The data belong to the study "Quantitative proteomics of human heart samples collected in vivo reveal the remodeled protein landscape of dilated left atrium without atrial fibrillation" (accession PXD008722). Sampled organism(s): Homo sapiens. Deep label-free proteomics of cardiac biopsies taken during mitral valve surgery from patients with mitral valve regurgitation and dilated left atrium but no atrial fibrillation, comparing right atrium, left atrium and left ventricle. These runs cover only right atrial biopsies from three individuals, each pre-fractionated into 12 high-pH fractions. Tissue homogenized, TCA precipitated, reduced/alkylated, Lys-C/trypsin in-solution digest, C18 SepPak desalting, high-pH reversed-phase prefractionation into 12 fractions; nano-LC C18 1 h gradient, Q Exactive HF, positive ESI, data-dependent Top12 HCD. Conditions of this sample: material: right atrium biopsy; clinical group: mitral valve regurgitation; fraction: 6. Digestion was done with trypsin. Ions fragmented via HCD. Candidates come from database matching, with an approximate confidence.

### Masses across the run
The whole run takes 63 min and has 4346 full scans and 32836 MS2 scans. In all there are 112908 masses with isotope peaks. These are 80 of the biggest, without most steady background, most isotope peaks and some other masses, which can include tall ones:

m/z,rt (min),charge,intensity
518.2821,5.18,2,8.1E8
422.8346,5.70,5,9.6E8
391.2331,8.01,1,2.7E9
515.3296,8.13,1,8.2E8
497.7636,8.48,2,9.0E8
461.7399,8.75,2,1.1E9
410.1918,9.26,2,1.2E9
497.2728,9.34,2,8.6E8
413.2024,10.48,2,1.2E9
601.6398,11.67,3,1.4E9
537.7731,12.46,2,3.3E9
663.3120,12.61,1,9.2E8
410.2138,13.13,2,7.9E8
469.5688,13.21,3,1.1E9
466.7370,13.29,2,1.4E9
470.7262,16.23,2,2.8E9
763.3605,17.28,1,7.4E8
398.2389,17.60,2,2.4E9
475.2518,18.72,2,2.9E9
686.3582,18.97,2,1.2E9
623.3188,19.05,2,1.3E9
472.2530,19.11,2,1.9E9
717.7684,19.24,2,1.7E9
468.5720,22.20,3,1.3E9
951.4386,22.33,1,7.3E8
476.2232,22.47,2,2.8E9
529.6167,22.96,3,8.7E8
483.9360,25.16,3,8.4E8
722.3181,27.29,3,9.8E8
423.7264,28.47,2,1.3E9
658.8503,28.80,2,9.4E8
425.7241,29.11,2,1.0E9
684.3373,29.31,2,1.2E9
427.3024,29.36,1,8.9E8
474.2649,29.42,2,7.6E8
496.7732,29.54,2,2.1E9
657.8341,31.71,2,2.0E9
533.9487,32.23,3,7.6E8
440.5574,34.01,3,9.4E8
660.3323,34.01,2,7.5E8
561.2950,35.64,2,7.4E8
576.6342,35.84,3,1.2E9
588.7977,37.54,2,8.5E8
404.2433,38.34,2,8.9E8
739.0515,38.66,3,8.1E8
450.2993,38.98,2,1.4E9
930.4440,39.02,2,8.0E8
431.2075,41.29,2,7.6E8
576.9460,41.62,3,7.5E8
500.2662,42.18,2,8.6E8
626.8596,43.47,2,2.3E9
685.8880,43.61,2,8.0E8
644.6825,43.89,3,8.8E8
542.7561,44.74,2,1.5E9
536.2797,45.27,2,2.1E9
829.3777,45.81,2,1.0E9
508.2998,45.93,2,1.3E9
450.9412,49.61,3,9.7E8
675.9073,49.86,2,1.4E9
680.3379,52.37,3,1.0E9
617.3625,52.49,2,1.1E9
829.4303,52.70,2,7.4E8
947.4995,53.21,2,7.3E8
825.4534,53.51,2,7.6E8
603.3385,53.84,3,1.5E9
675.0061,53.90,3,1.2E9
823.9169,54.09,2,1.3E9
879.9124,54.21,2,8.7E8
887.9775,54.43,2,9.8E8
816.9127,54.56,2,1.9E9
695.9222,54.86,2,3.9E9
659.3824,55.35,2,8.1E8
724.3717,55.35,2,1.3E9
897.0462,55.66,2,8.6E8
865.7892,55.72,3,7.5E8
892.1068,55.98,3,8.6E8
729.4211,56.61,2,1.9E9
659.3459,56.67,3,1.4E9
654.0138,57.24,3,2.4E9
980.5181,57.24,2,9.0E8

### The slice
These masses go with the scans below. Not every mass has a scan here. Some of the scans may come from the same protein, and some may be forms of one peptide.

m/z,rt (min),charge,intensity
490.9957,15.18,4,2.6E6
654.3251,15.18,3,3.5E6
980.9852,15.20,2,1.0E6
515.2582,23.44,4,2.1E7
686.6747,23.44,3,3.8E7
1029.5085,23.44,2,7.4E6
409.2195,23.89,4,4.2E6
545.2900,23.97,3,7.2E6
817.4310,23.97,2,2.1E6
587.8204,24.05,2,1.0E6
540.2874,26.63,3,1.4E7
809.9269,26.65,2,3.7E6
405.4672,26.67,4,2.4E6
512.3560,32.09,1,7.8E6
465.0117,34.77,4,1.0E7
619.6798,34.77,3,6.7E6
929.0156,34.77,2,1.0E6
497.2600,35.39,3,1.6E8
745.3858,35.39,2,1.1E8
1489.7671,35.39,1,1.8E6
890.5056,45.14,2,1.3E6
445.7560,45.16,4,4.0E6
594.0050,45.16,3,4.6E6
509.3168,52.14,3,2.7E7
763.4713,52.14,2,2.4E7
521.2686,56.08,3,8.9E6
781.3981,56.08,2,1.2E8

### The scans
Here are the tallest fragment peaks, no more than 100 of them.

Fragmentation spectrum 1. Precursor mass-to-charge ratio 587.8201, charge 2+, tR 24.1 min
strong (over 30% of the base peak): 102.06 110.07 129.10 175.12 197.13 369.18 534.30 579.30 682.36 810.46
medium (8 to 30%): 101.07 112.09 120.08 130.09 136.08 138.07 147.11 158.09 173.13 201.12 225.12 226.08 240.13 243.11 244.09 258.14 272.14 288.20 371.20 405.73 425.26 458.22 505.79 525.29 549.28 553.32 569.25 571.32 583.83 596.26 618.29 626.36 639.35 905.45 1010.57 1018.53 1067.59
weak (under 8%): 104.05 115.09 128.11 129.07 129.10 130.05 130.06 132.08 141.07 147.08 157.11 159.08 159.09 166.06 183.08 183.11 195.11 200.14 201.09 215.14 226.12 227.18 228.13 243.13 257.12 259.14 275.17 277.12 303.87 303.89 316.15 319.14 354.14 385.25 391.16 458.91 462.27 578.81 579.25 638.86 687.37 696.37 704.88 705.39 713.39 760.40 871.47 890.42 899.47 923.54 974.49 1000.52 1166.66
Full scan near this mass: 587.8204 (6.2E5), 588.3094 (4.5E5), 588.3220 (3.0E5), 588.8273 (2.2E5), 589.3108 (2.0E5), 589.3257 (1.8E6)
Candidates, best first: {"RLGVAESWTR": 0.99}
Source protein: Peptidyl-tRNA hydrolase (PTRH1, Q86Y79)
Fragment annotation: {"102.06": "imm. E", "112.09": "imm. R-NH3", "157.11": "y1-H2O", "158.09": "y1-NH3", "159.09": "imm. W", "175.12": "y1", "259.14": "y2-NH3", "549.28": "y4", "578.81": "parent-H2O 2+", "579.30": "parent-NH3 2+", "626.36": "b6", "696.37": "b7-NH3", "713.39": "b7", "899.47": "b8", "905.45": "y8", "1000.52": "b9", "1018.53": "y9"}

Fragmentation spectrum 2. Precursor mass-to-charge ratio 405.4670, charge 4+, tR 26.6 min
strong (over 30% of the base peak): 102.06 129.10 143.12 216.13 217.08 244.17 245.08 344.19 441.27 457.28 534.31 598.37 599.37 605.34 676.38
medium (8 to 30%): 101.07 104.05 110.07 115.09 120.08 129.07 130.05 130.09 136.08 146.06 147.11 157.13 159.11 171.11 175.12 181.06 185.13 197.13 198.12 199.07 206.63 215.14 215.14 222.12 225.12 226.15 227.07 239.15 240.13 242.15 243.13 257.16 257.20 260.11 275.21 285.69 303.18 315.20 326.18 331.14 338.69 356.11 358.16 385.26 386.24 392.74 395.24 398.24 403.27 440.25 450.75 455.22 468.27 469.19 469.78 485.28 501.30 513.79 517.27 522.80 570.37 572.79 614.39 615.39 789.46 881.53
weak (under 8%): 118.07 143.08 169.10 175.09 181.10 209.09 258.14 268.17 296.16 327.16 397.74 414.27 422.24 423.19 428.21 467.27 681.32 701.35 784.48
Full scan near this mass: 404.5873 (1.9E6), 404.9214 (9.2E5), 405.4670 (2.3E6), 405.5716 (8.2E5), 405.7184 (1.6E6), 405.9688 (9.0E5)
Candidates, best first: {"SKQLEDELAAMQKK": 0.99}
Source protein: Tropomyosin alpha-3 chain (TPM3, P06753)
Fragment annotation: {"101.07": "imm. Q", "102.06": "imm. E", "104.05": "imm. M", "129.10": "y1-H2O", "130.09": "y1-NH3", "147.11": "y1", "198.12": "b2-H2O", "216.13": "b2", "257.20": "y2-H2O", "275.21": "y2", "303.18": "y5 2+", "326.18": "b3-H2O", "327.16": "b3-NH3", "331.14": "int AMQ", "338.69": "y6 2+", "344.19": "b3", "358.16": "int LED", "385.26": "y3-H2O", "386.24": "y3-NH3", "395.24": "y7 2+", "403.27": "y3", "440.25": "b4-NH3", "450.75": "y8-H2O 2+", "457.28": "b4", "517.27": "y9 2+", "534.31": "y4", "572.79": "y10-H2O 2+", "605.34": "y5", "676.38": "y6", "701.35": "b6", "789.46": "y7"}

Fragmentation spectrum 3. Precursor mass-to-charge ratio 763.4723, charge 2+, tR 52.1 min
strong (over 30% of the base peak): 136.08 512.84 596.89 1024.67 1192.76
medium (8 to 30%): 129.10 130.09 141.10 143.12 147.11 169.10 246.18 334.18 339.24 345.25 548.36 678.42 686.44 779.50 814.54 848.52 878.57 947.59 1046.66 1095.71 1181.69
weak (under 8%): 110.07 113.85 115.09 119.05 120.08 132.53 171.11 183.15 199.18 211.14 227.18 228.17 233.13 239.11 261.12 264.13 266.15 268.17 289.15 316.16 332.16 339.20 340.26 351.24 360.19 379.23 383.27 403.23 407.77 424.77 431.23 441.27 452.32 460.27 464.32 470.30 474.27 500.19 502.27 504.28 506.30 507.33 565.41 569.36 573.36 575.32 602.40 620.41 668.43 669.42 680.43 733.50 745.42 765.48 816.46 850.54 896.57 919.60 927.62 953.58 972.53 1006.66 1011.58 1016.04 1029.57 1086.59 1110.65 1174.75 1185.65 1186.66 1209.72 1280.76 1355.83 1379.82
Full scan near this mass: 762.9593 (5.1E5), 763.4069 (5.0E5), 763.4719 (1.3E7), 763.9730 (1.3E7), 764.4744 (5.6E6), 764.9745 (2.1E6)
Candidates, best first: {"GLYPAPLKIIDVVK": 0.99}
Source protein: Trifunctional enzyme subunit alpha, mitochondrial (HADHA, P40939)
Fragment annotation: {"129.10": "y1-H2O", "130.09": "y1-NH3", "136.08": "imm. Y", "141.10": "int PA-CO", "143.12": "a2", "147.11": "y1", "169.10": "int PA", "171.11": "b2", "183.15": "int PL-CO", "199.18": "int II-CO", "211.14": "int PL", "227.18": "int II", "228.17": "y2-H2O", "233.13": "int YP-CO", "246.18": "y2", "261.12": "int YP", "266.15": "int PAP", "316.16": "b3-H2O", "332.16": "int YPA", "334.18": "b3", "339.24": "int PLK", "345.25": "y3", "379.23": "int PAPL", "403.23": "a4", "407.77": "y7 2+", "431.23": "b4", "441.27": "int IIDV", "452.32": "int PLKI", "460.27": "y4", "464.32": "y8 2+", "470.30": "int KIID", "474.27": "a5", "502.27": "b5", "507.33": "int PAPLK", "512.84": "y9 2+", "548.36": "y10 2+", "565.41": "int PLKII", "573.36": "y5", "596.89": "y11 2+", "620.41": "int PAPLKI", "668.43": "y6-H2O", "669.42": "y6-NH3", "678.42": "y12 2+", "680.43": "int PLKIID", "686.44": "y6", "814.54": "y7", "927.62": "y8", "953.58": "b9", "1006.66": "y9-H2O", "1024.67": "y9", "1095.71": "y10", "1174.75": "y11-H2O", "1181.69": "b11", "1192.76": "y11", "1280.76": "b12", "1355.83": "y12", "1379.82": "b13"}

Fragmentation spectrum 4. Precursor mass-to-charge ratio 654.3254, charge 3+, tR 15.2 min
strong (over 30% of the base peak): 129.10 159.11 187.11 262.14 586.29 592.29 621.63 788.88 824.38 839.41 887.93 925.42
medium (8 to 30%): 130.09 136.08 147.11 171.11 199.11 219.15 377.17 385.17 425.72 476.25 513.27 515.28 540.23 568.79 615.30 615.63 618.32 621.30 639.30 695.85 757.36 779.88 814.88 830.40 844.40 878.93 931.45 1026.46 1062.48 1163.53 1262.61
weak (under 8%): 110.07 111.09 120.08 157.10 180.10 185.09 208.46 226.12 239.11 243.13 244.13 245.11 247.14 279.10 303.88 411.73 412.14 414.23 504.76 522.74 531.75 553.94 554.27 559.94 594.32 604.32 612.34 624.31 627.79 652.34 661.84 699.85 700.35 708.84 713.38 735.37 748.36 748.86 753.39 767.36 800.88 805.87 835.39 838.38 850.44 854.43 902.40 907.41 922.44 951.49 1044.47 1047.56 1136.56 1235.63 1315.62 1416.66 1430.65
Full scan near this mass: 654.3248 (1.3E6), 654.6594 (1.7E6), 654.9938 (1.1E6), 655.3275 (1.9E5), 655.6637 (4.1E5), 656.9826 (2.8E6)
Candidates, best first: {"VSPTGEKVTHTGQVYDDK": 0.99}
Source protein: NADH dehydrogenase [ubiquinone] iron-sulfur protein 6, mitochondrial (NDUFS6, O75380)
Fragment annotation: {"110.07": "imm. H", "129.10": "y1-H2O", "130.09": "y1-NH3", "136.08": "imm. Y", "147.11": "y1", "157.10": "int SP-CO", "159.11": "a2", "171.11": "int PT-CO", "185.09": "int SP", "187.11": "b2", "199.11": "int PT", "239.11": "int TH", "244.13": "y2-H2O", "245.11": "y2-NH3", "262.14": "y2", "279.10": "int YD", "377.17": "y3", "385.17": "int PTGE", "414.23": "int GEKV", "513.27": "int PTGEK", "522.74": "y9-H2O 2+", "531.75": "y9 2+", "540.23": "y4", "559.94": "y15 3+", "592.29": "y16 3+", "612.34": "int PTGEKV", "621.30": "y17 3+", "621.63": "y17 3+ iso1", "639.30": "y5", "661.84": "b13 2+", "695.85": "y12 2+", "767.36": "y6", "779.88": "y14-H2O 2+", "788.88": "y14 2+", "824.38": "y7", "830.40": "y15-H2O 2+", "839.41": "y15 2+", "878.93": "y16-H2O 2+", "887.93": "y16 2+", "922.44": "y17-H2O 2+", "925.42": "y8", "931.45": "y17 2+", "1044.47": "y9-H2O", "1062.48": "y9", "1163.53": "y10", "1262.61": "y11"}

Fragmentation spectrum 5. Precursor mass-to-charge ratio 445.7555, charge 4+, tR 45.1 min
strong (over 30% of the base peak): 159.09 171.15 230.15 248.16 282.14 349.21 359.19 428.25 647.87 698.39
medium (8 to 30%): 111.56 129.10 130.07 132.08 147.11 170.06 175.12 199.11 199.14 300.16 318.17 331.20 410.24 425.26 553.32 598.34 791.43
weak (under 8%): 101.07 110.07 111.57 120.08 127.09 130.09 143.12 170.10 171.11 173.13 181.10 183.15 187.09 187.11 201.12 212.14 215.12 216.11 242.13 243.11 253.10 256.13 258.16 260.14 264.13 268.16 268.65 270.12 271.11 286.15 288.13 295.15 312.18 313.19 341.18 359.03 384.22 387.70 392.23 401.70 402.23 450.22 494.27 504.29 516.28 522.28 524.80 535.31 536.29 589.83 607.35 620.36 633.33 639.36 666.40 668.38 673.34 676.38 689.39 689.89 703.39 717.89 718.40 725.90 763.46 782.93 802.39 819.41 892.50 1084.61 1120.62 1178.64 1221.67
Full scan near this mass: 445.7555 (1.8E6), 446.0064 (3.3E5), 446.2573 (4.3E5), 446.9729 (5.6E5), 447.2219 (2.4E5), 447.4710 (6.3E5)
Candidates, best first: {"VVWTVFREPIQLHR": 0.99}
Source protein: Carbonic anhydrase 4 (CA4, P22748)
Fragment annotation: {"101.07": "imm. Q", "110.07": "imm. H", "120.08": "imm. F", "159.09": "imm. W", "171.15": "a2", "175.12": "y1", "199.14": "b2", "268.65": "y4-NH3 2+", "295.15": "y2-NH3", "312.18": "y2", "425.26": "y3", "504.29": "int TVFR", "524.80": "y8 2+", "535.31": "y4-H2O", "536.29": "y4-NH3", "553.32": "y4", "589.83": "y9-NH3 2+", "598.34": "y9 2+", "639.36": "y10-NH3 2+", "647.87": "y10 2+", "666.40": "y5", "689.39": "y11-H2O 2+", "689.89": "y11-NH3 2+", "698.39": "y11 2+", "763.46": "y6", "782.93": "y12-NH3 2+", "791.43": "y12 2+", "892.50": "y7", "1178.64": "y9-NH3"}

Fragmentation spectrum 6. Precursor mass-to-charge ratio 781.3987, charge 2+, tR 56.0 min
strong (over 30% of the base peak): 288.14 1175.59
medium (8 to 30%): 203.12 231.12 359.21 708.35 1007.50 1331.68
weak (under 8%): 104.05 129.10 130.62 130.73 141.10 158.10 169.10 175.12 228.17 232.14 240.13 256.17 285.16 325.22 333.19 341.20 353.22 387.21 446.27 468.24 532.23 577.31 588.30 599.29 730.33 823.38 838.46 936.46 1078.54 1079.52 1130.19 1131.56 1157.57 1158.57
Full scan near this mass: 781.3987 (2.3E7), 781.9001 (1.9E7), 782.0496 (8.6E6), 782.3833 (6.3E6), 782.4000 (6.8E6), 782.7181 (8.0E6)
Candidates, best first: {"MVGVPAALDMMLTGR": 0.99}
Source protein: Trifunctional enzyme subunit alpha, mitochondrial (HADHA, P40939)
Fragment annotation: {"104.05": "imm. M", "141.10": "int PA-CO", "169.10": "int PA", "175.12": "y1", "203.12": "a2", "231.12": "b2", "232.14": "y2", "240.13": "int PAA", "256.17": "int VGV", "288.14": "b3", "333.19": "y3", "353.22": "int VGVP", "359.21": "a4", "387.21": "b4", "446.27": "y4", "468.24": "int PAALD", "577.31": "y5", "588.30": "y11 2+", "599.29": "int PAALDM", "708.35": "y6", "823.38": "y7", "936.46": "y8", "1007.50": "y9", "1078.54": "y10", "1157.57": "y11-H2O", "1158.57": "y11-NH3", "1175.59": "y11", "1331.68": "y13"}

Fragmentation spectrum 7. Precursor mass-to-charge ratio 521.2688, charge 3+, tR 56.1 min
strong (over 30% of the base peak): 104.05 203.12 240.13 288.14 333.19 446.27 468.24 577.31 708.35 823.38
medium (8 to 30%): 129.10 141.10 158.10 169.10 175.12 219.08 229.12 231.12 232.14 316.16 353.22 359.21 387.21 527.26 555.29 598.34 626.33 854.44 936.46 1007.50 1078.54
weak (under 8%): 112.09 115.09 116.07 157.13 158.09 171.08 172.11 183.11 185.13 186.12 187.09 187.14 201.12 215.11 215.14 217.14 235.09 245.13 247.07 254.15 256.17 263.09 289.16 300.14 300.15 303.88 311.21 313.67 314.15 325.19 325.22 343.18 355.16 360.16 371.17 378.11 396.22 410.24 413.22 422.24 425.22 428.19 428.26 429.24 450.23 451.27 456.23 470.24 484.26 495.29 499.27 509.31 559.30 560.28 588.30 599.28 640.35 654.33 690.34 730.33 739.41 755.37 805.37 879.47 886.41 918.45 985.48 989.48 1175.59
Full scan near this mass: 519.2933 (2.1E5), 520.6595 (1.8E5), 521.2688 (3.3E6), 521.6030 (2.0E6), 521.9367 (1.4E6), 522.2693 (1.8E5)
Same neutral mass as scan 6, at another charge and at about the same time. The peaks in common include that scan's y5, y6, y7, y8, y9, y10, y11 and y11 2+.
Candidates, best first: {"MVGVPAALDMMLTGR": 0.99}
Source protein: Trifunctional enzyme subunit alpha, mitochondrial (HADHA, P40939)
Fragment annotation: {"104.05": "imm. M", "112.09": "imm. R-NH3", "141.10": "int PA-CO", "157.13": "int AL-CO", "158.09": "y1-NH3", "169.10": "int PA", "175.12": "y1", "185.13": "int AL", "187.14": "int LT-CO", "201.12": "int LD-CO", "203.12": "a2", "215.11": "y2-NH3", "215.14": "int LT", "217.14": "int ML-CO", "219.08": "int DM-CO", "229.12": "int LD", "231.12": "b2", "232.14": "y2", "235.09": "int MM-CO", "240.13": "int PAA", "245.13": "int ML", "247.07": "int DM", "254.15": "int GVP", "256.17": "int VGV", "263.09": "int MM", "288.14": "b3", "289.16": "y5 2+", "300.15": "int ALD", "316.16": "y3-NH3", "325.19": "int GVPA", "333.19": "y3", "353.22": "int VGVP", "359.21": "a4", "360.16": "int LDM", "378.11": "int DMM", "387.21": "b4", "428.26": "y4-H2O", "429.24": "y4-NH3", "446.27": "y4", "468.24": "int PAALD", "484.26": "b5", "555.29": "b6", "559.30": "y5-H2O", "560.28": "y5-NH3", "577.31": "y5", "588.30": "y11 2+", "598.34": "a7", "599.28": "int PAALDM", "626.33": "b7", "690.34": "y6-H2O", "708.35": "y6", "739.41": "b8", "805.37": "y7-H2O", "823.38": "y7", "854.44": "b9", "918.45": "y8-H2O", "936.46": "y8", "985.48": "b10", "989.48": "y9-H2O", "1007.50": "y9", "1078.54": "y10", "1175.59": "y11"}

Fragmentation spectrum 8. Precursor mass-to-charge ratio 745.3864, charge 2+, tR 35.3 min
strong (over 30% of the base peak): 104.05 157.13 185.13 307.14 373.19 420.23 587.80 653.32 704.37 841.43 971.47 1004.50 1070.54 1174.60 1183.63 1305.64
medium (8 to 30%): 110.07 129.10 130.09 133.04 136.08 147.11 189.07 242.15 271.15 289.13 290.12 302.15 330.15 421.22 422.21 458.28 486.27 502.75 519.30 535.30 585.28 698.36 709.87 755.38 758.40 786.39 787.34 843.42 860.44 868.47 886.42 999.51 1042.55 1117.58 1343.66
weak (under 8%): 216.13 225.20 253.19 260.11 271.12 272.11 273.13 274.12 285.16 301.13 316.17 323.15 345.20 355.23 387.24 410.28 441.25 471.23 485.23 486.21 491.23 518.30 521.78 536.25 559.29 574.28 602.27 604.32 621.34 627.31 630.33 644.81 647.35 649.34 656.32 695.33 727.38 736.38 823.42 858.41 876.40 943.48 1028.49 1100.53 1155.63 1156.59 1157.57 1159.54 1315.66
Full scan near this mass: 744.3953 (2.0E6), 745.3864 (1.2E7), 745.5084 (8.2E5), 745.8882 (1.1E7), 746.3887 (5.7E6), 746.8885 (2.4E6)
Candidates, best first: {"ALMGLYHGQVLC[Carbamidomethyl]K": 0.99}
Source protein: Trifunctional enzyme subunit alpha, mitochondrial (HADHA, P40939)
Fragment annotation: {"104.05": "imm. M", "110.07": "imm. H", "129.10": "y1-H2O", "130.09": "y1-NH3", "133.04": "imm. C(cam)", "136.08": "imm. Y", "147.11": "y1", "157.13": "a2", "185.13": "b2", "189.07": "int MG", "273.13": "int YH-CO", "274.12": "int LC[Carbamidomethyl]", "285.16": "int GQV", "289.13": "y2-H2O", "290.12": "y2-NH3", "301.13": "int YH", "302.15": "int LMG", "307.14": "y2", "316.17": "b3", "323.15": "int HGQ", "345.20": "a4", "373.19": "b4", "420.23": "y3", "421.22": "y7 2+", "422.21": "b8 2+", "458.28": "a5", "471.23": "int GLYH", "486.21": "int YHGQ", "486.27": "b5", "502.75": "y8 2+", "519.30": "y4", "559.29": "y9 2+", "587.80": "y10 2+", "621.34": "a6", "630.33": "y5-NH3", "644.81": "y11-NH3 2+", "647.35": "y5", "649.34": "b6", "653.32": "y11 2+", "704.37": "y6", "709.87": "y12 2+", "736.38": "parent-H2O 2+", "758.40": "a7", "786.39": "b7", "841.43": "y7", "843.42": "b8", "943.48": "a9", "971.47": "b9", "1004.50": "y8", "1042.55": "a10", "1070.54": "b10", "1117.58": "y9", "1155.63": "a11", "1157.57": "y10-NH3", "1174.60": "y10", "1183.63": "b11", "1305.64": "y11", "1315.66": "a12", "1343.66": "b12"}

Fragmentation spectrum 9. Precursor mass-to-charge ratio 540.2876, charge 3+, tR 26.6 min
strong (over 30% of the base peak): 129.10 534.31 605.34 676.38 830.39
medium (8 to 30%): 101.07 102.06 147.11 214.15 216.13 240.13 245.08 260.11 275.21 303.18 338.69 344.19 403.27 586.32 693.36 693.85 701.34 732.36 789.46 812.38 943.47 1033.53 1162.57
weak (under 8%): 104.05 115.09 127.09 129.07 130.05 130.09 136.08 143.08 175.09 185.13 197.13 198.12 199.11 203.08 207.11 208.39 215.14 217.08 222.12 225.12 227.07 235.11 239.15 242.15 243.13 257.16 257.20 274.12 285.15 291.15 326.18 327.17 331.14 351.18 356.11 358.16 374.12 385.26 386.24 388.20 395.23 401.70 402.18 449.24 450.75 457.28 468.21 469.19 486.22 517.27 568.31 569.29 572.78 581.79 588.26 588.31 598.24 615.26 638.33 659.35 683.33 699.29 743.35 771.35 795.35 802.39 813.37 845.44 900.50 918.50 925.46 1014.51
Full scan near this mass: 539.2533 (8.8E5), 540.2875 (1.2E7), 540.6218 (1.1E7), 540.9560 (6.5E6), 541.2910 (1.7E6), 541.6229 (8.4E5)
Same neutral mass as scan 2, at another charge and at about the same time. Recurring here: scan 2's y4, y5, y5 2+, y6, y6 2+, y7, y7 2+ and y9 2+.
Candidates, best first: {"SKQLEDELAAMQKK": 0.99}
Source protein: Tropomyosin alpha-3 chain (TPM3, P06753)
Fragment annotation: {"101.07": "imm. Q", "102.06": "imm. E", "104.05": "imm. M", "115.09": "int AA-CO", "129.10": "y1-H2O", "130.09": "y1-NH3", "143.08": "int AA", "147.11": "y1", "175.09": "int AM-CO", "185.13": "int LA", "198.12": "b2-H2O", "199.11": "b2-NH3", "203.08": "int AM", "214.15": "int QL-CO", "215.14": "int LE-CO", "216.13": "b2", "217.08": "int ED-CO", "225.12": "int LE-H2O", "227.07": "int ED-H2O", "242.15": "int QL", "243.13": "int LE", "245.08": "int ED", "257.16": "int KQ", "257.20": "y2-H2O", "260.11": "int MQ", "274.12": "int AAM", "275.21": "y2", "303.18": "y5 2+", "326.18": "b3-H2O", "327.17": "b3-NH3", "331.14": "int AMQ", "338.69": "y6 2+", "344.19": "b3", "351.18": "b6 2+", "356.11": "int EDE-H2O", "358.16": "int LED", "374.12": "int EDE", "385.26": "y3-H2O", "386.24": "y3-NH3", "388.20": "int MQK", "395.23": "y7 2+", "402.18": "int AAMQ", "403.27": "y3", "450.75": "y8-H2O 2+", "457.28": "b4", "486.22": "int QLED", "517.27": "y9 2+", "534.31": "y4", "568.31": "b5-H2O", "569.29": "b5-NH3", "572.78": "y10-H2O 2+", "581.79": "y10 2+", "586.32": "b5", "588.31": "y5-NH3", "605.34": "y5", "638.33": "y11 2+", "659.35": "y6-NH3", "676.38": "y6", "683.33": "b6-H2O", "693.36": "y12-H2O 2+", "693.85": "y12-NH3 2+", "701.34": "b6", "789.46": "y7", "802.39": "a7", "812.38": "b7-H2O", "830.39": "b7", "900.50": "y8-H2O", "918.50": "y8", "925.46": "b8-H2O", "943.47": "b8", "1014.51": "b9", "1033.53": "y9", "1162.57": "y10"}

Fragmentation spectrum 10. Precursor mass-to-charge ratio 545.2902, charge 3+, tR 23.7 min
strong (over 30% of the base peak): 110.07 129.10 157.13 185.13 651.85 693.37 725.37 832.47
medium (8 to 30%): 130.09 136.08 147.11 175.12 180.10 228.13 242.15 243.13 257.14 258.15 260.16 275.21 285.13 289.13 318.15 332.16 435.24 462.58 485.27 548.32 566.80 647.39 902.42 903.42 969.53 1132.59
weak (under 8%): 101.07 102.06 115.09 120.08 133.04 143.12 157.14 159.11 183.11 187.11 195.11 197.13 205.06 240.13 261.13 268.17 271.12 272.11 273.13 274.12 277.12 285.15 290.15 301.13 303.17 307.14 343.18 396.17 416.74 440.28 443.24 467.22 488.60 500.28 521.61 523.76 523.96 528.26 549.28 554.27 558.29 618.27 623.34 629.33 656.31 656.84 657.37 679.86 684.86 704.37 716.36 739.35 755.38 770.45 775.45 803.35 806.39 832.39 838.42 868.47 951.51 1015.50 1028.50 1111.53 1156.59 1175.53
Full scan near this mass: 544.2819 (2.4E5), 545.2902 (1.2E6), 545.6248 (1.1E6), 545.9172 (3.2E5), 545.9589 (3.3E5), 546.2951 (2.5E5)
Against scan 8, this peptide measures about 144.09 Da heavier. Shared peaks include that scan's b2 and y1. Moved by the same mass, divided by the ion's charge: that scan's y11 2+ to 725.37 (y12 2+ here).
Candidates, best first: {"ALM[Oxidation]GLYHGQVLC[Carbamidomethyl]KK": 0.99}
Source protein: Trifunctional enzyme subunit alpha, mitochondrial (HADHA, P40939)
Fragment annotation: {"101.07": "imm. Q", "110.07": "imm. H", "129.10": "y1-H2O", "130.09": "y1-NH3", "133.04": "imm. C(cam)", "136.08": "imm. Y", "147.11": "y1", "157.13": "a2", "185.13": "b2", "205.06": "int M[Oxidation]G", "228.13": "int QV", "261.13": "int LM[Oxidation]", "268.17": "b3-CH4SO", "273.13": "int YH-CO", "274.12": "int LC[Carbamidomethyl]", "275.21": "y2", "285.15": "int GQV", "289.13": "int C[Carbamidomethyl]K", "301.13": "int YH", "318.15": "int LM[Oxidation]G", "332.16": "b3", "416.74": "y7 2+", "435.24": "y3", "485.27": "y8 2+", "521.61": "y13 3+", "523.96": "parent-CH4SO 3+", "548.32": "y4", "558.29": "y9-NH3 2+", "566.80": "y9 2+", "623.34": "y10 2+", "647.39": "y5", "651.85": "y11 2+", "693.37": "y12-CH4SO 2+", "725.37": "y12 2+", "775.45": "y6", "832.47": "y7", "969.53": "y8", "1132.59": "y9"}

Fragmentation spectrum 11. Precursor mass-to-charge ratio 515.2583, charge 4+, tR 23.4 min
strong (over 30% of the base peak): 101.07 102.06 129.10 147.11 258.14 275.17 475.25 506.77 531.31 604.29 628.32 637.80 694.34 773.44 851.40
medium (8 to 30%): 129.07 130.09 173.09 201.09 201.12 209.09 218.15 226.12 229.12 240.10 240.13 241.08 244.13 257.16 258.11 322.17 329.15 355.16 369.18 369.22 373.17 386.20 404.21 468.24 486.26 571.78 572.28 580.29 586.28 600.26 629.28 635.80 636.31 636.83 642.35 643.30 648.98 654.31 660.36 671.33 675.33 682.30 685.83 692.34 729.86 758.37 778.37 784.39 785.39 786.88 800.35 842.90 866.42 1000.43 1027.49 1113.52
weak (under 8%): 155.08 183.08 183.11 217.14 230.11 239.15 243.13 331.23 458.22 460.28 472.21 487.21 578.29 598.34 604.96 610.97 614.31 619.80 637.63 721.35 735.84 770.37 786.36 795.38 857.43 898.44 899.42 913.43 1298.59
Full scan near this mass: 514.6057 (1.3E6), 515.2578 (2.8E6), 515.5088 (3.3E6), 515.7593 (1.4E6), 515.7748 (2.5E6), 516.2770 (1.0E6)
Candidates, best first: {"LDKENALDRAEQAEAEQK": 0.99}
Source protein: Tropomyosin alpha-3 chain (TPM3, P06753)
Fragment annotation: {"101.07": "imm. Q", "102.06": "imm. E", "129.10": "y1-H2O", "130.09": "y1-NH3", "147.11": "y1", "173.09": "int AE-CO", "183.08": "int AE-H2O", "201.09": "int AE", "201.12": "a2", "229.12": "b2", "230.11": "int EQ-CO", "240.10": "int EQ-H2O", "244.13": "int DK", "257.16": "y2-H2O", "258.11": "int EQ", "258.14": "y2-NH3", "275.17": "y2", "329.15": "int AEQ", "355.16": "int DKE-H2O", "373.17": "int DKE", "386.20": "y3-H2O", "404.21": "y3", "458.22": "y4-NH3", "468.24": "b4-H2O", "472.21": "int DRAE", "475.25": "y4", "486.26": "b4", "487.21": "int DKEN", "571.78": "y10-NH3 2+", "572.28": "y10-NH3 2+ iso1", "580.29": "y10 2+", "586.28": "y5-H2O", "604.29": "y5", "619.80": "b11-NH3 2+", "628.32": "b11 2+", "629.28": "y11-NH3 2+", "637.80": "y11 2+", "648.98": "y17 3+", "654.31": "b6-NH3", "671.33": "b6", "675.33": "y6", "685.83": "y12-NH3 2+", "692.34": "b12 2+", "694.34": "y12 2+", "721.35": "y13-NH3 2+", "729.86": "y13 2+", "778.37": "y14-NH3 2+", "786.36": "y7-NH3", "786.88": "y14 2+", "842.90": "y15-NH3 2+", "851.40": "y15 2+"}

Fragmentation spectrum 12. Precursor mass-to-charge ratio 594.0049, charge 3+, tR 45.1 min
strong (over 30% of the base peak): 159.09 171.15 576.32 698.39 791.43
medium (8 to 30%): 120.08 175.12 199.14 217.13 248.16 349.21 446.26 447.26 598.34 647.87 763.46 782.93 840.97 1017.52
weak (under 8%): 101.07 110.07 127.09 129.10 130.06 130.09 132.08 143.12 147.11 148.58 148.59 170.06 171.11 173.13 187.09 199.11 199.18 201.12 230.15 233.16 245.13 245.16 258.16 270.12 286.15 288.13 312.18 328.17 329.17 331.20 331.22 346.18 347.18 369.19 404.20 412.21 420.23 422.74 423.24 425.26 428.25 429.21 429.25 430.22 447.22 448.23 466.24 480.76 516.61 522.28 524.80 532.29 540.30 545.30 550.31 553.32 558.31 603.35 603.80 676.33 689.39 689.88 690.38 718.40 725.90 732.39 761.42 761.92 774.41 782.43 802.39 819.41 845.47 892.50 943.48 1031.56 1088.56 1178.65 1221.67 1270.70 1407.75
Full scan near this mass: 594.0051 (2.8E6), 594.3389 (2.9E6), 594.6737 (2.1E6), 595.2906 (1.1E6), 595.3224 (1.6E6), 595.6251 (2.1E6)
Same neutral mass as scan 5, at another charge and at about the same time. Shared peaks include scan 5's y4, y6, y7, y8 2+, y9 2+, y10 2+, y11 2+ and y12 2+.
Candidates, best first: {"VVWTVFREPIQLHR": 0.99}
Source protein: Carbonic anhydrase 4 (CA4, P22748)
Fragment annotation: {"101.07": "imm. Q", "110.07": "imm. H", "120.08": "imm. F", "159.09": "imm. W", "171.15": "a2", "173.13": "int TV-CO", "175.12": "y1", "199.14": "b2", "201.12": "int TV", "258.16": "int VW-CO", "270.12": "int WT-H2O", "286.15": "int VW", "288.13": "int WT", "312.18": "y2", "425.26": "y3", "524.80": "y8 2+", "553.32": "y4", "598.34": "y9 2+", "647.87": "y10 2+", "689.39": "y11-H2O 2+", "689.88": "y11-NH3 2+", "690.38": "y11-NH3 2+ iso1", "698.39": "y11 2+", "763.46": "y6", "782.43": "y12-H2O 2+", "782.93": "y12-NH3 2+", "791.43": "y12 2+", "840.97": "y13 2+", "892.50": "y7", "1178.65": "y9-NH3"}
Apparently also in the isolation window: VAGDIESLLDR, 2+, precursor 594.32. Ions: b2 171.11, y5 603.35, y6 732.39, y7 845.47, y9 1017.52, y10 1088.56

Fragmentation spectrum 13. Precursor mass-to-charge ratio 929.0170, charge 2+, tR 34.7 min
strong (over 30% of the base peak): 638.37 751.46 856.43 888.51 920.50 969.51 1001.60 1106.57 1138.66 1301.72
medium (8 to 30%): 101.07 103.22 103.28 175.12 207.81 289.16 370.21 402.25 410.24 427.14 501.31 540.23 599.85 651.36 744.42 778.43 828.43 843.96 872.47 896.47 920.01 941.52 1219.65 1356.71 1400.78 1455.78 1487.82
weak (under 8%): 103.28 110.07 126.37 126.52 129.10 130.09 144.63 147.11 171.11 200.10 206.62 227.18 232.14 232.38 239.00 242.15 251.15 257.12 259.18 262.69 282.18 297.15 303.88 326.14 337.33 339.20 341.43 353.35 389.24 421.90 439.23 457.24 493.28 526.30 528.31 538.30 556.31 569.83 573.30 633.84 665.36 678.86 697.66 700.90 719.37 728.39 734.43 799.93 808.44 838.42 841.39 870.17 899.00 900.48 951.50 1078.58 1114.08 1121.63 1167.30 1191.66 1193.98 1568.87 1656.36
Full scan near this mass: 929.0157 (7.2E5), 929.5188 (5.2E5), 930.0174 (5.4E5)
Candidates, best first: {"LGAQSVYHLHIHVLGGR": 0.99}
Source protein: Adenosine 5'-monophosphoramidase HINT2 (HINT2, Q9BX68)
Fragment annotation: {"101.07": "imm. Q", "110.07": "imm. H", "171.11": "b2", "175.12": "y1", "200.10": "int AQ", "232.14": "y2", "242.15": "b3", "251.15": "int HL", "257.12": "int GAQ", "289.16": "y3", "370.21": "b4", "402.25": "y4", "439.23": "b5-H2O", "457.24": "b5", "501.31": "y5", "528.31": "a6", "538.30": "b6-H2O", "556.31": "b6", "569.83": "y10 2+", "638.37": "y6", "651.36": "y11 2+", "678.86": "b12 2+", "700.90": "y12 2+", "719.37": "b7", "728.39": "b13 2+", "734.43": "y7-NH3", "744.42": "y13 2+", "751.46": "y7", "799.93": "y14-NH3 2+", "808.44": "y14 2+", "828.43": "a8", "838.42": "b8-H2O", "843.96": "y15 2+", "856.43": "b8", "872.47": "y16 2+", "888.51": "y8", "920.01": "parent-H2O 2+", "920.50": "parent-NH3 2+", "941.52": "a9", "951.50": "b9-H2O", "969.51": "b9", "1001.60": "y9", "1078.58": "a10", "1106.57": "b10", "1121.63": "y10-NH3", "1138.66": "y10", "1191.66": "a11", "1219.65": "b11", "1301.72": "y11", "1356.71": "b12", "1400.78": "y12", "1455.78": "b13", "1487.82": "y13", "1568.87": "b14"}

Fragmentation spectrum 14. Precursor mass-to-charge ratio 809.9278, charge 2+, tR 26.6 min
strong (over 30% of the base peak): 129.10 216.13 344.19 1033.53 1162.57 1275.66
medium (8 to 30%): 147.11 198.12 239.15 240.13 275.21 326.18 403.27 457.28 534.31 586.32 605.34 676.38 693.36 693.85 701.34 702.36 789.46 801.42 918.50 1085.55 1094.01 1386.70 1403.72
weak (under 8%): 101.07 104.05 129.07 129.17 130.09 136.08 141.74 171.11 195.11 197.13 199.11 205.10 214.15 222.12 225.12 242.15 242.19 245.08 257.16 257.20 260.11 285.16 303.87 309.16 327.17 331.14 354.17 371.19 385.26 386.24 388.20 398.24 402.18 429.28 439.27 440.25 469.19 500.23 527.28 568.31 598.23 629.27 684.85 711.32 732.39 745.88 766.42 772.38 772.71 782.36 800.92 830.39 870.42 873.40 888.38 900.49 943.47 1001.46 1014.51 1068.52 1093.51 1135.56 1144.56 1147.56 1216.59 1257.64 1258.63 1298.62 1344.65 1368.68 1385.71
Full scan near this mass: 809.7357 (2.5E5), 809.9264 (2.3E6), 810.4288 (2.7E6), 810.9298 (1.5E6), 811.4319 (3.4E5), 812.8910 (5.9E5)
Same neutral mass as scan 9, at another charge and at about the same time. Recurring here: that scan's y3, y4, y5, y6, y7, y8, y9 and y10.
Candidates, best first: {"SKQLEDELAAMQKK": 0.99}
Source protein: Tropomyosin alpha-3 chain (TPM3, P06753)
Fragment annotation: {"101.07": "imm. Q", "104.05": "imm. M", "129.10": "y1-H2O", "130.09": "y1-NH3", "147.11": "y1", "198.12": "b2-H2O", "199.11": "b2-NH3", "214.15": "int QL-CO", "216.13": "b2", "242.15": "int QL", "245.08": "int ED", "257.16": "int KQ", "257.20": "y2-H2O", "260.11": "int MQ", "275.21": "y2", "326.18": "b3-H2O", "327.17": "b3-NH3", "331.14": "int AMQ", "344.19": "b3", "371.19": "int QLE", "385.26": "y3-H2O", "386.24": "y3-NH3", "388.20": "int MQK", "402.18": "int AAMQ", "403.27": "y3", "429.28": "a4", "439.27": "b4-H2O", "440.25": "b4-NH3", "457.28": "b4", "534.31": "y4", "568.31": "b5-H2O", "586.32": "b5", "605.34": "y5", "676.38": "y6", "693.36": "y12-H2O 2+", "693.85": "y12-NH3 2+", "701.34": "b6", "702.36": "y12 2+", "766.42": "y13 2+", "789.46": "y7", "800.92": "parent-H2O 2+", "801.42": "parent-NH3 2+", "830.39": "b7", "900.49": "y8-H2O", "918.50": "y8", "943.47": "b8", "1014.51": "b9", "1033.53": "y9", "1068.52": "b10-NH3", "1085.55": "b10", "1144.56": "y10-H2O", "1162.57": "y10", "1216.59": "b11", "1258.63": "y11-NH3", "1275.66": "y11", "1344.65": "b12", "1385.71": "y12-H2O", "1386.70": "y12-NH3", "1403.72": "y12"}

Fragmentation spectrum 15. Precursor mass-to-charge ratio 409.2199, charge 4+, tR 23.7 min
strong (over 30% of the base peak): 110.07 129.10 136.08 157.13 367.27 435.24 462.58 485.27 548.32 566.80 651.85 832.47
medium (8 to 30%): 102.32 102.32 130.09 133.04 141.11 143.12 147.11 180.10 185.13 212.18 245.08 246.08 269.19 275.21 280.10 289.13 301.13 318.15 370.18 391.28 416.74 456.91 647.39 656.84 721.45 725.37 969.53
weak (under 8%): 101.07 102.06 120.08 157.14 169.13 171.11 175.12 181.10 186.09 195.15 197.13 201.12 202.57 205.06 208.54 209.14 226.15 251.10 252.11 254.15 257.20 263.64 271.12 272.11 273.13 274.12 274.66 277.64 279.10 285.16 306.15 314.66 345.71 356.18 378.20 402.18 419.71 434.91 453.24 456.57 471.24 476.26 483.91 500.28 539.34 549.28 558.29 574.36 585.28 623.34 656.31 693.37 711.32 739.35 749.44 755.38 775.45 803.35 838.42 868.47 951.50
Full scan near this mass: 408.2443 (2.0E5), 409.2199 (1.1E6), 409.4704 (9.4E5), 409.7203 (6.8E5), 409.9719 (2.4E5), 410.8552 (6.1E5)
The same neutral mass as scan 10, at another charge and at about the same time. Shared peaks include scan 10's y7, y7 2+, y8, y8 2+, y9 2+, y10 2+, y11 2+ and y12 2+.
Candidates, best first: {"ALM[Oxidation]GLYHGQVLC[Carbamidomethyl]KK": 0.99}
Source protein: Trifunctional enzyme subunit alpha, mitochondrial (HADHA, P40939)
Fragment annotation: {"101.07": "imm. Q", "110.07": "imm. H", "129.10": "y1-H2O", "130.09": "y1-NH3", "133.04": "imm. C(cam)", "136.08": "imm. Y", "143.12": "int GL-CO", "147.11": "y1", "157.13": "a2", "171.11": "int GL", "185.13": "b2", "186.09": "int GQ", "205.06": "int M[Oxidation]G", "257.20": "y2-H2O", "273.13": "int YH-CO", "274.12": "int LC[Carbamidomethyl]", "274.66": "y4 2+", "275.21": "y2", "285.16": "int GQV", "289.13": "int C[Carbamidomethyl]K", "301.13": "int YH", "318.15": "int LM[Oxidation]G", "378.20": "y9 3+", "416.74": "y7 2+", "434.91": "y11 3+", "435.24": "y3", "471.24": "int GLYH", "483.91": "y12 3+", "485.27": "y8 2+", "548.32": "y4", "558.29": "y9-NH3 2+", "566.80": "y9 2+", "623.34": "y10 2+", "647.39": "y5", "651.85": "y11 2+", "693.37": "y12-CH4SO 2+", "725.37": "y12 2+", "775.45": "y6", "832.47": "y7", "969.53": "y8"}

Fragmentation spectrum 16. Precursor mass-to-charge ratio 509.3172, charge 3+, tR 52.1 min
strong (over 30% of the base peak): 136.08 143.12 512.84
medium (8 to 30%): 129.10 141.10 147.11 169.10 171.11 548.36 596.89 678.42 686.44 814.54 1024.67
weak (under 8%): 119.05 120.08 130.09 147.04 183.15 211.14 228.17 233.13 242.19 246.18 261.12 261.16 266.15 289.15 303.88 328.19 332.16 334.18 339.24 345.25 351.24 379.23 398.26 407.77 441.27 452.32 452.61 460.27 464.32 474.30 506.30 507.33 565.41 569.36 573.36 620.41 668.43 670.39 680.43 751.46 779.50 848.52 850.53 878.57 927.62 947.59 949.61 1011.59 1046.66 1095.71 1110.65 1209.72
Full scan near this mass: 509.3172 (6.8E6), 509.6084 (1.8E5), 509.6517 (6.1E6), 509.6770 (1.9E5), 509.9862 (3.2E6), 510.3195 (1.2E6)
The same neutral mass as scan 3, in a different charge state and at about the same time. The peaks in common include that scan's y8, y8 2+, y9, y9 2+, y10, y10 2+, y11 2+ and y12 2+.
Candidates, best first: {"GLYPAPLKIIDVVK": 0.99}
Source protein: Trifunctional enzyme subunit alpha, mitochondrial (HADHA, P40939)
Fragment annotation: {"129.10": "y1-H2O", "130.09": "y1-NH3", "136.08": "imm. Y", "141.10": "int PA-CO", "143.12": "a2", "147.11": "y1", "169.10": "int PA", "171.11": "b2", "183.15": "int PL-CO", "211.14": "int PL", "228.17": "y2-H2O", "233.13": "int YP-CO", "242.19": "int LK", "246.18": "y2", "261.12": "int YP", "266.15": "int PAP", "328.19": "int IDV", "332.16": "int YPA", "334.18": "b3", "339.24": "int PLK", "345.25": "y3", "379.23": "int PAPL", "398.26": "y11 3+", "407.77": "y7 2+", "441.27": "int IIDV", "452.32": "int PLKI", "452.61": "y12 3+", "460.27": "y4", "464.32": "y8 2+", "507.33": "int PAPLK", "512.84": "y9 2+", "548.36": "y10 2+", "565.41": "int PLKII", "573.36": "y5", "596.89": "y11 2+", "620.41": "int PAPLKI", "668.43": "y6-H2O", "678.42": "y12 2+", "680.43": "int PLKIID", "686.44": "y6", "814.54": "y7", "927.62": "y8", "1024.67": "y9", "1095.71": "y10"}

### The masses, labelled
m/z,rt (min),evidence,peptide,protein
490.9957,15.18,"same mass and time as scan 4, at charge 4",VSPTGEKVTHTGQVYDDK,NDUFS6
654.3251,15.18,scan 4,VSPTGEKVTHTGQVYDDK,NDUFS6
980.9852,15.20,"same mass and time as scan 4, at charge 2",VSPTGEKVTHTGQVYDDK,NDUFS6
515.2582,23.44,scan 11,LDKENALDRAEQAEAEQK,TPM3
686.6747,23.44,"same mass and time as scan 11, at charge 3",LDKENALDRAEQAEAEQK,TPM3
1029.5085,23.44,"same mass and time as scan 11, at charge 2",LDKENALDRAEQAEAEQK,TPM3
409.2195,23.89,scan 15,ALM[Oxidation]GLYHGQVLC[Carbamidomethyl]KK,HADHA
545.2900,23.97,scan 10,ALM[Oxidation]GLYHGQVLC[Carbamidomethyl]KK,HADHA
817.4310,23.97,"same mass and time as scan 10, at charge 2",ALM[Oxidation]GLYHGQVLC[Carbamidomethyl]KK,HADHA
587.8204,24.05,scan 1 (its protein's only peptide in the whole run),RLGVAESWTR,PTRH1 (rests on one peptide)
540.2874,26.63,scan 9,SKQLEDELAAMQKK,TPM3
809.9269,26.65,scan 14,SKQLEDELAAMQKK,TPM3
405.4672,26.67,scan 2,SKQLEDELAAMQKK,TPM3
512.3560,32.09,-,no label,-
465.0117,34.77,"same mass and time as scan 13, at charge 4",LGAQSVYHLHIHVLGGR,HINT2
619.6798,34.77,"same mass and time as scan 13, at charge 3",LGAQSVYHLHIHVLGGR,HINT2
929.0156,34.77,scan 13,LGAQSVYHLHIHVLGGR,HINT2
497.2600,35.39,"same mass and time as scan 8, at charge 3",ALMGLYHGQVLC[Carbamidomethyl]K,HADHA
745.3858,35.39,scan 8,ALMGLYHGQVLC[Carbamidomethyl]K,HADHA
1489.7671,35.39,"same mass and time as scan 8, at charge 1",ALMGLYHGQVLC[Carbamidomethyl]K,HADHA
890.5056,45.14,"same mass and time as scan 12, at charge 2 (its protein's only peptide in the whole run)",VVWTVFREPIQLHR,CA4 (rests on one peptide)
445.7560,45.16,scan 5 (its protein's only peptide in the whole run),VVWTVFREPIQLHR,CA4 (rests on one peptide)
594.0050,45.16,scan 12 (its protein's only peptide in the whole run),VVWTVFREPIQLHR,CA4 (rests on one peptide)
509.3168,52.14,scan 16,GLYPAPLKIIDVVK,HADHA
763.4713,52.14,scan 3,GLYPAPLKIIDVVK,HADHA
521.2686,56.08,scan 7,MVGVPAALDMMLTGR,HADHA
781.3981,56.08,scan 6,MVGVPAALDMMLTGR,HADHA

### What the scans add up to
- Scans 2, 9, 11 and 14: 2 peptides of Tropomyosin alpha-3 chain (TPM3, P06753). These scans cover residues 14-31 and 37-50 of its 285 residues.
- Scans 3, 6, 7, 8, 10, 15 and 16: 4 peptides of Trifunctional enzyme subunit alpha, mitochondrial (HADHA, P40939). These scans cover residues 191-205, 296-309 and 338-351 of its 763 residues.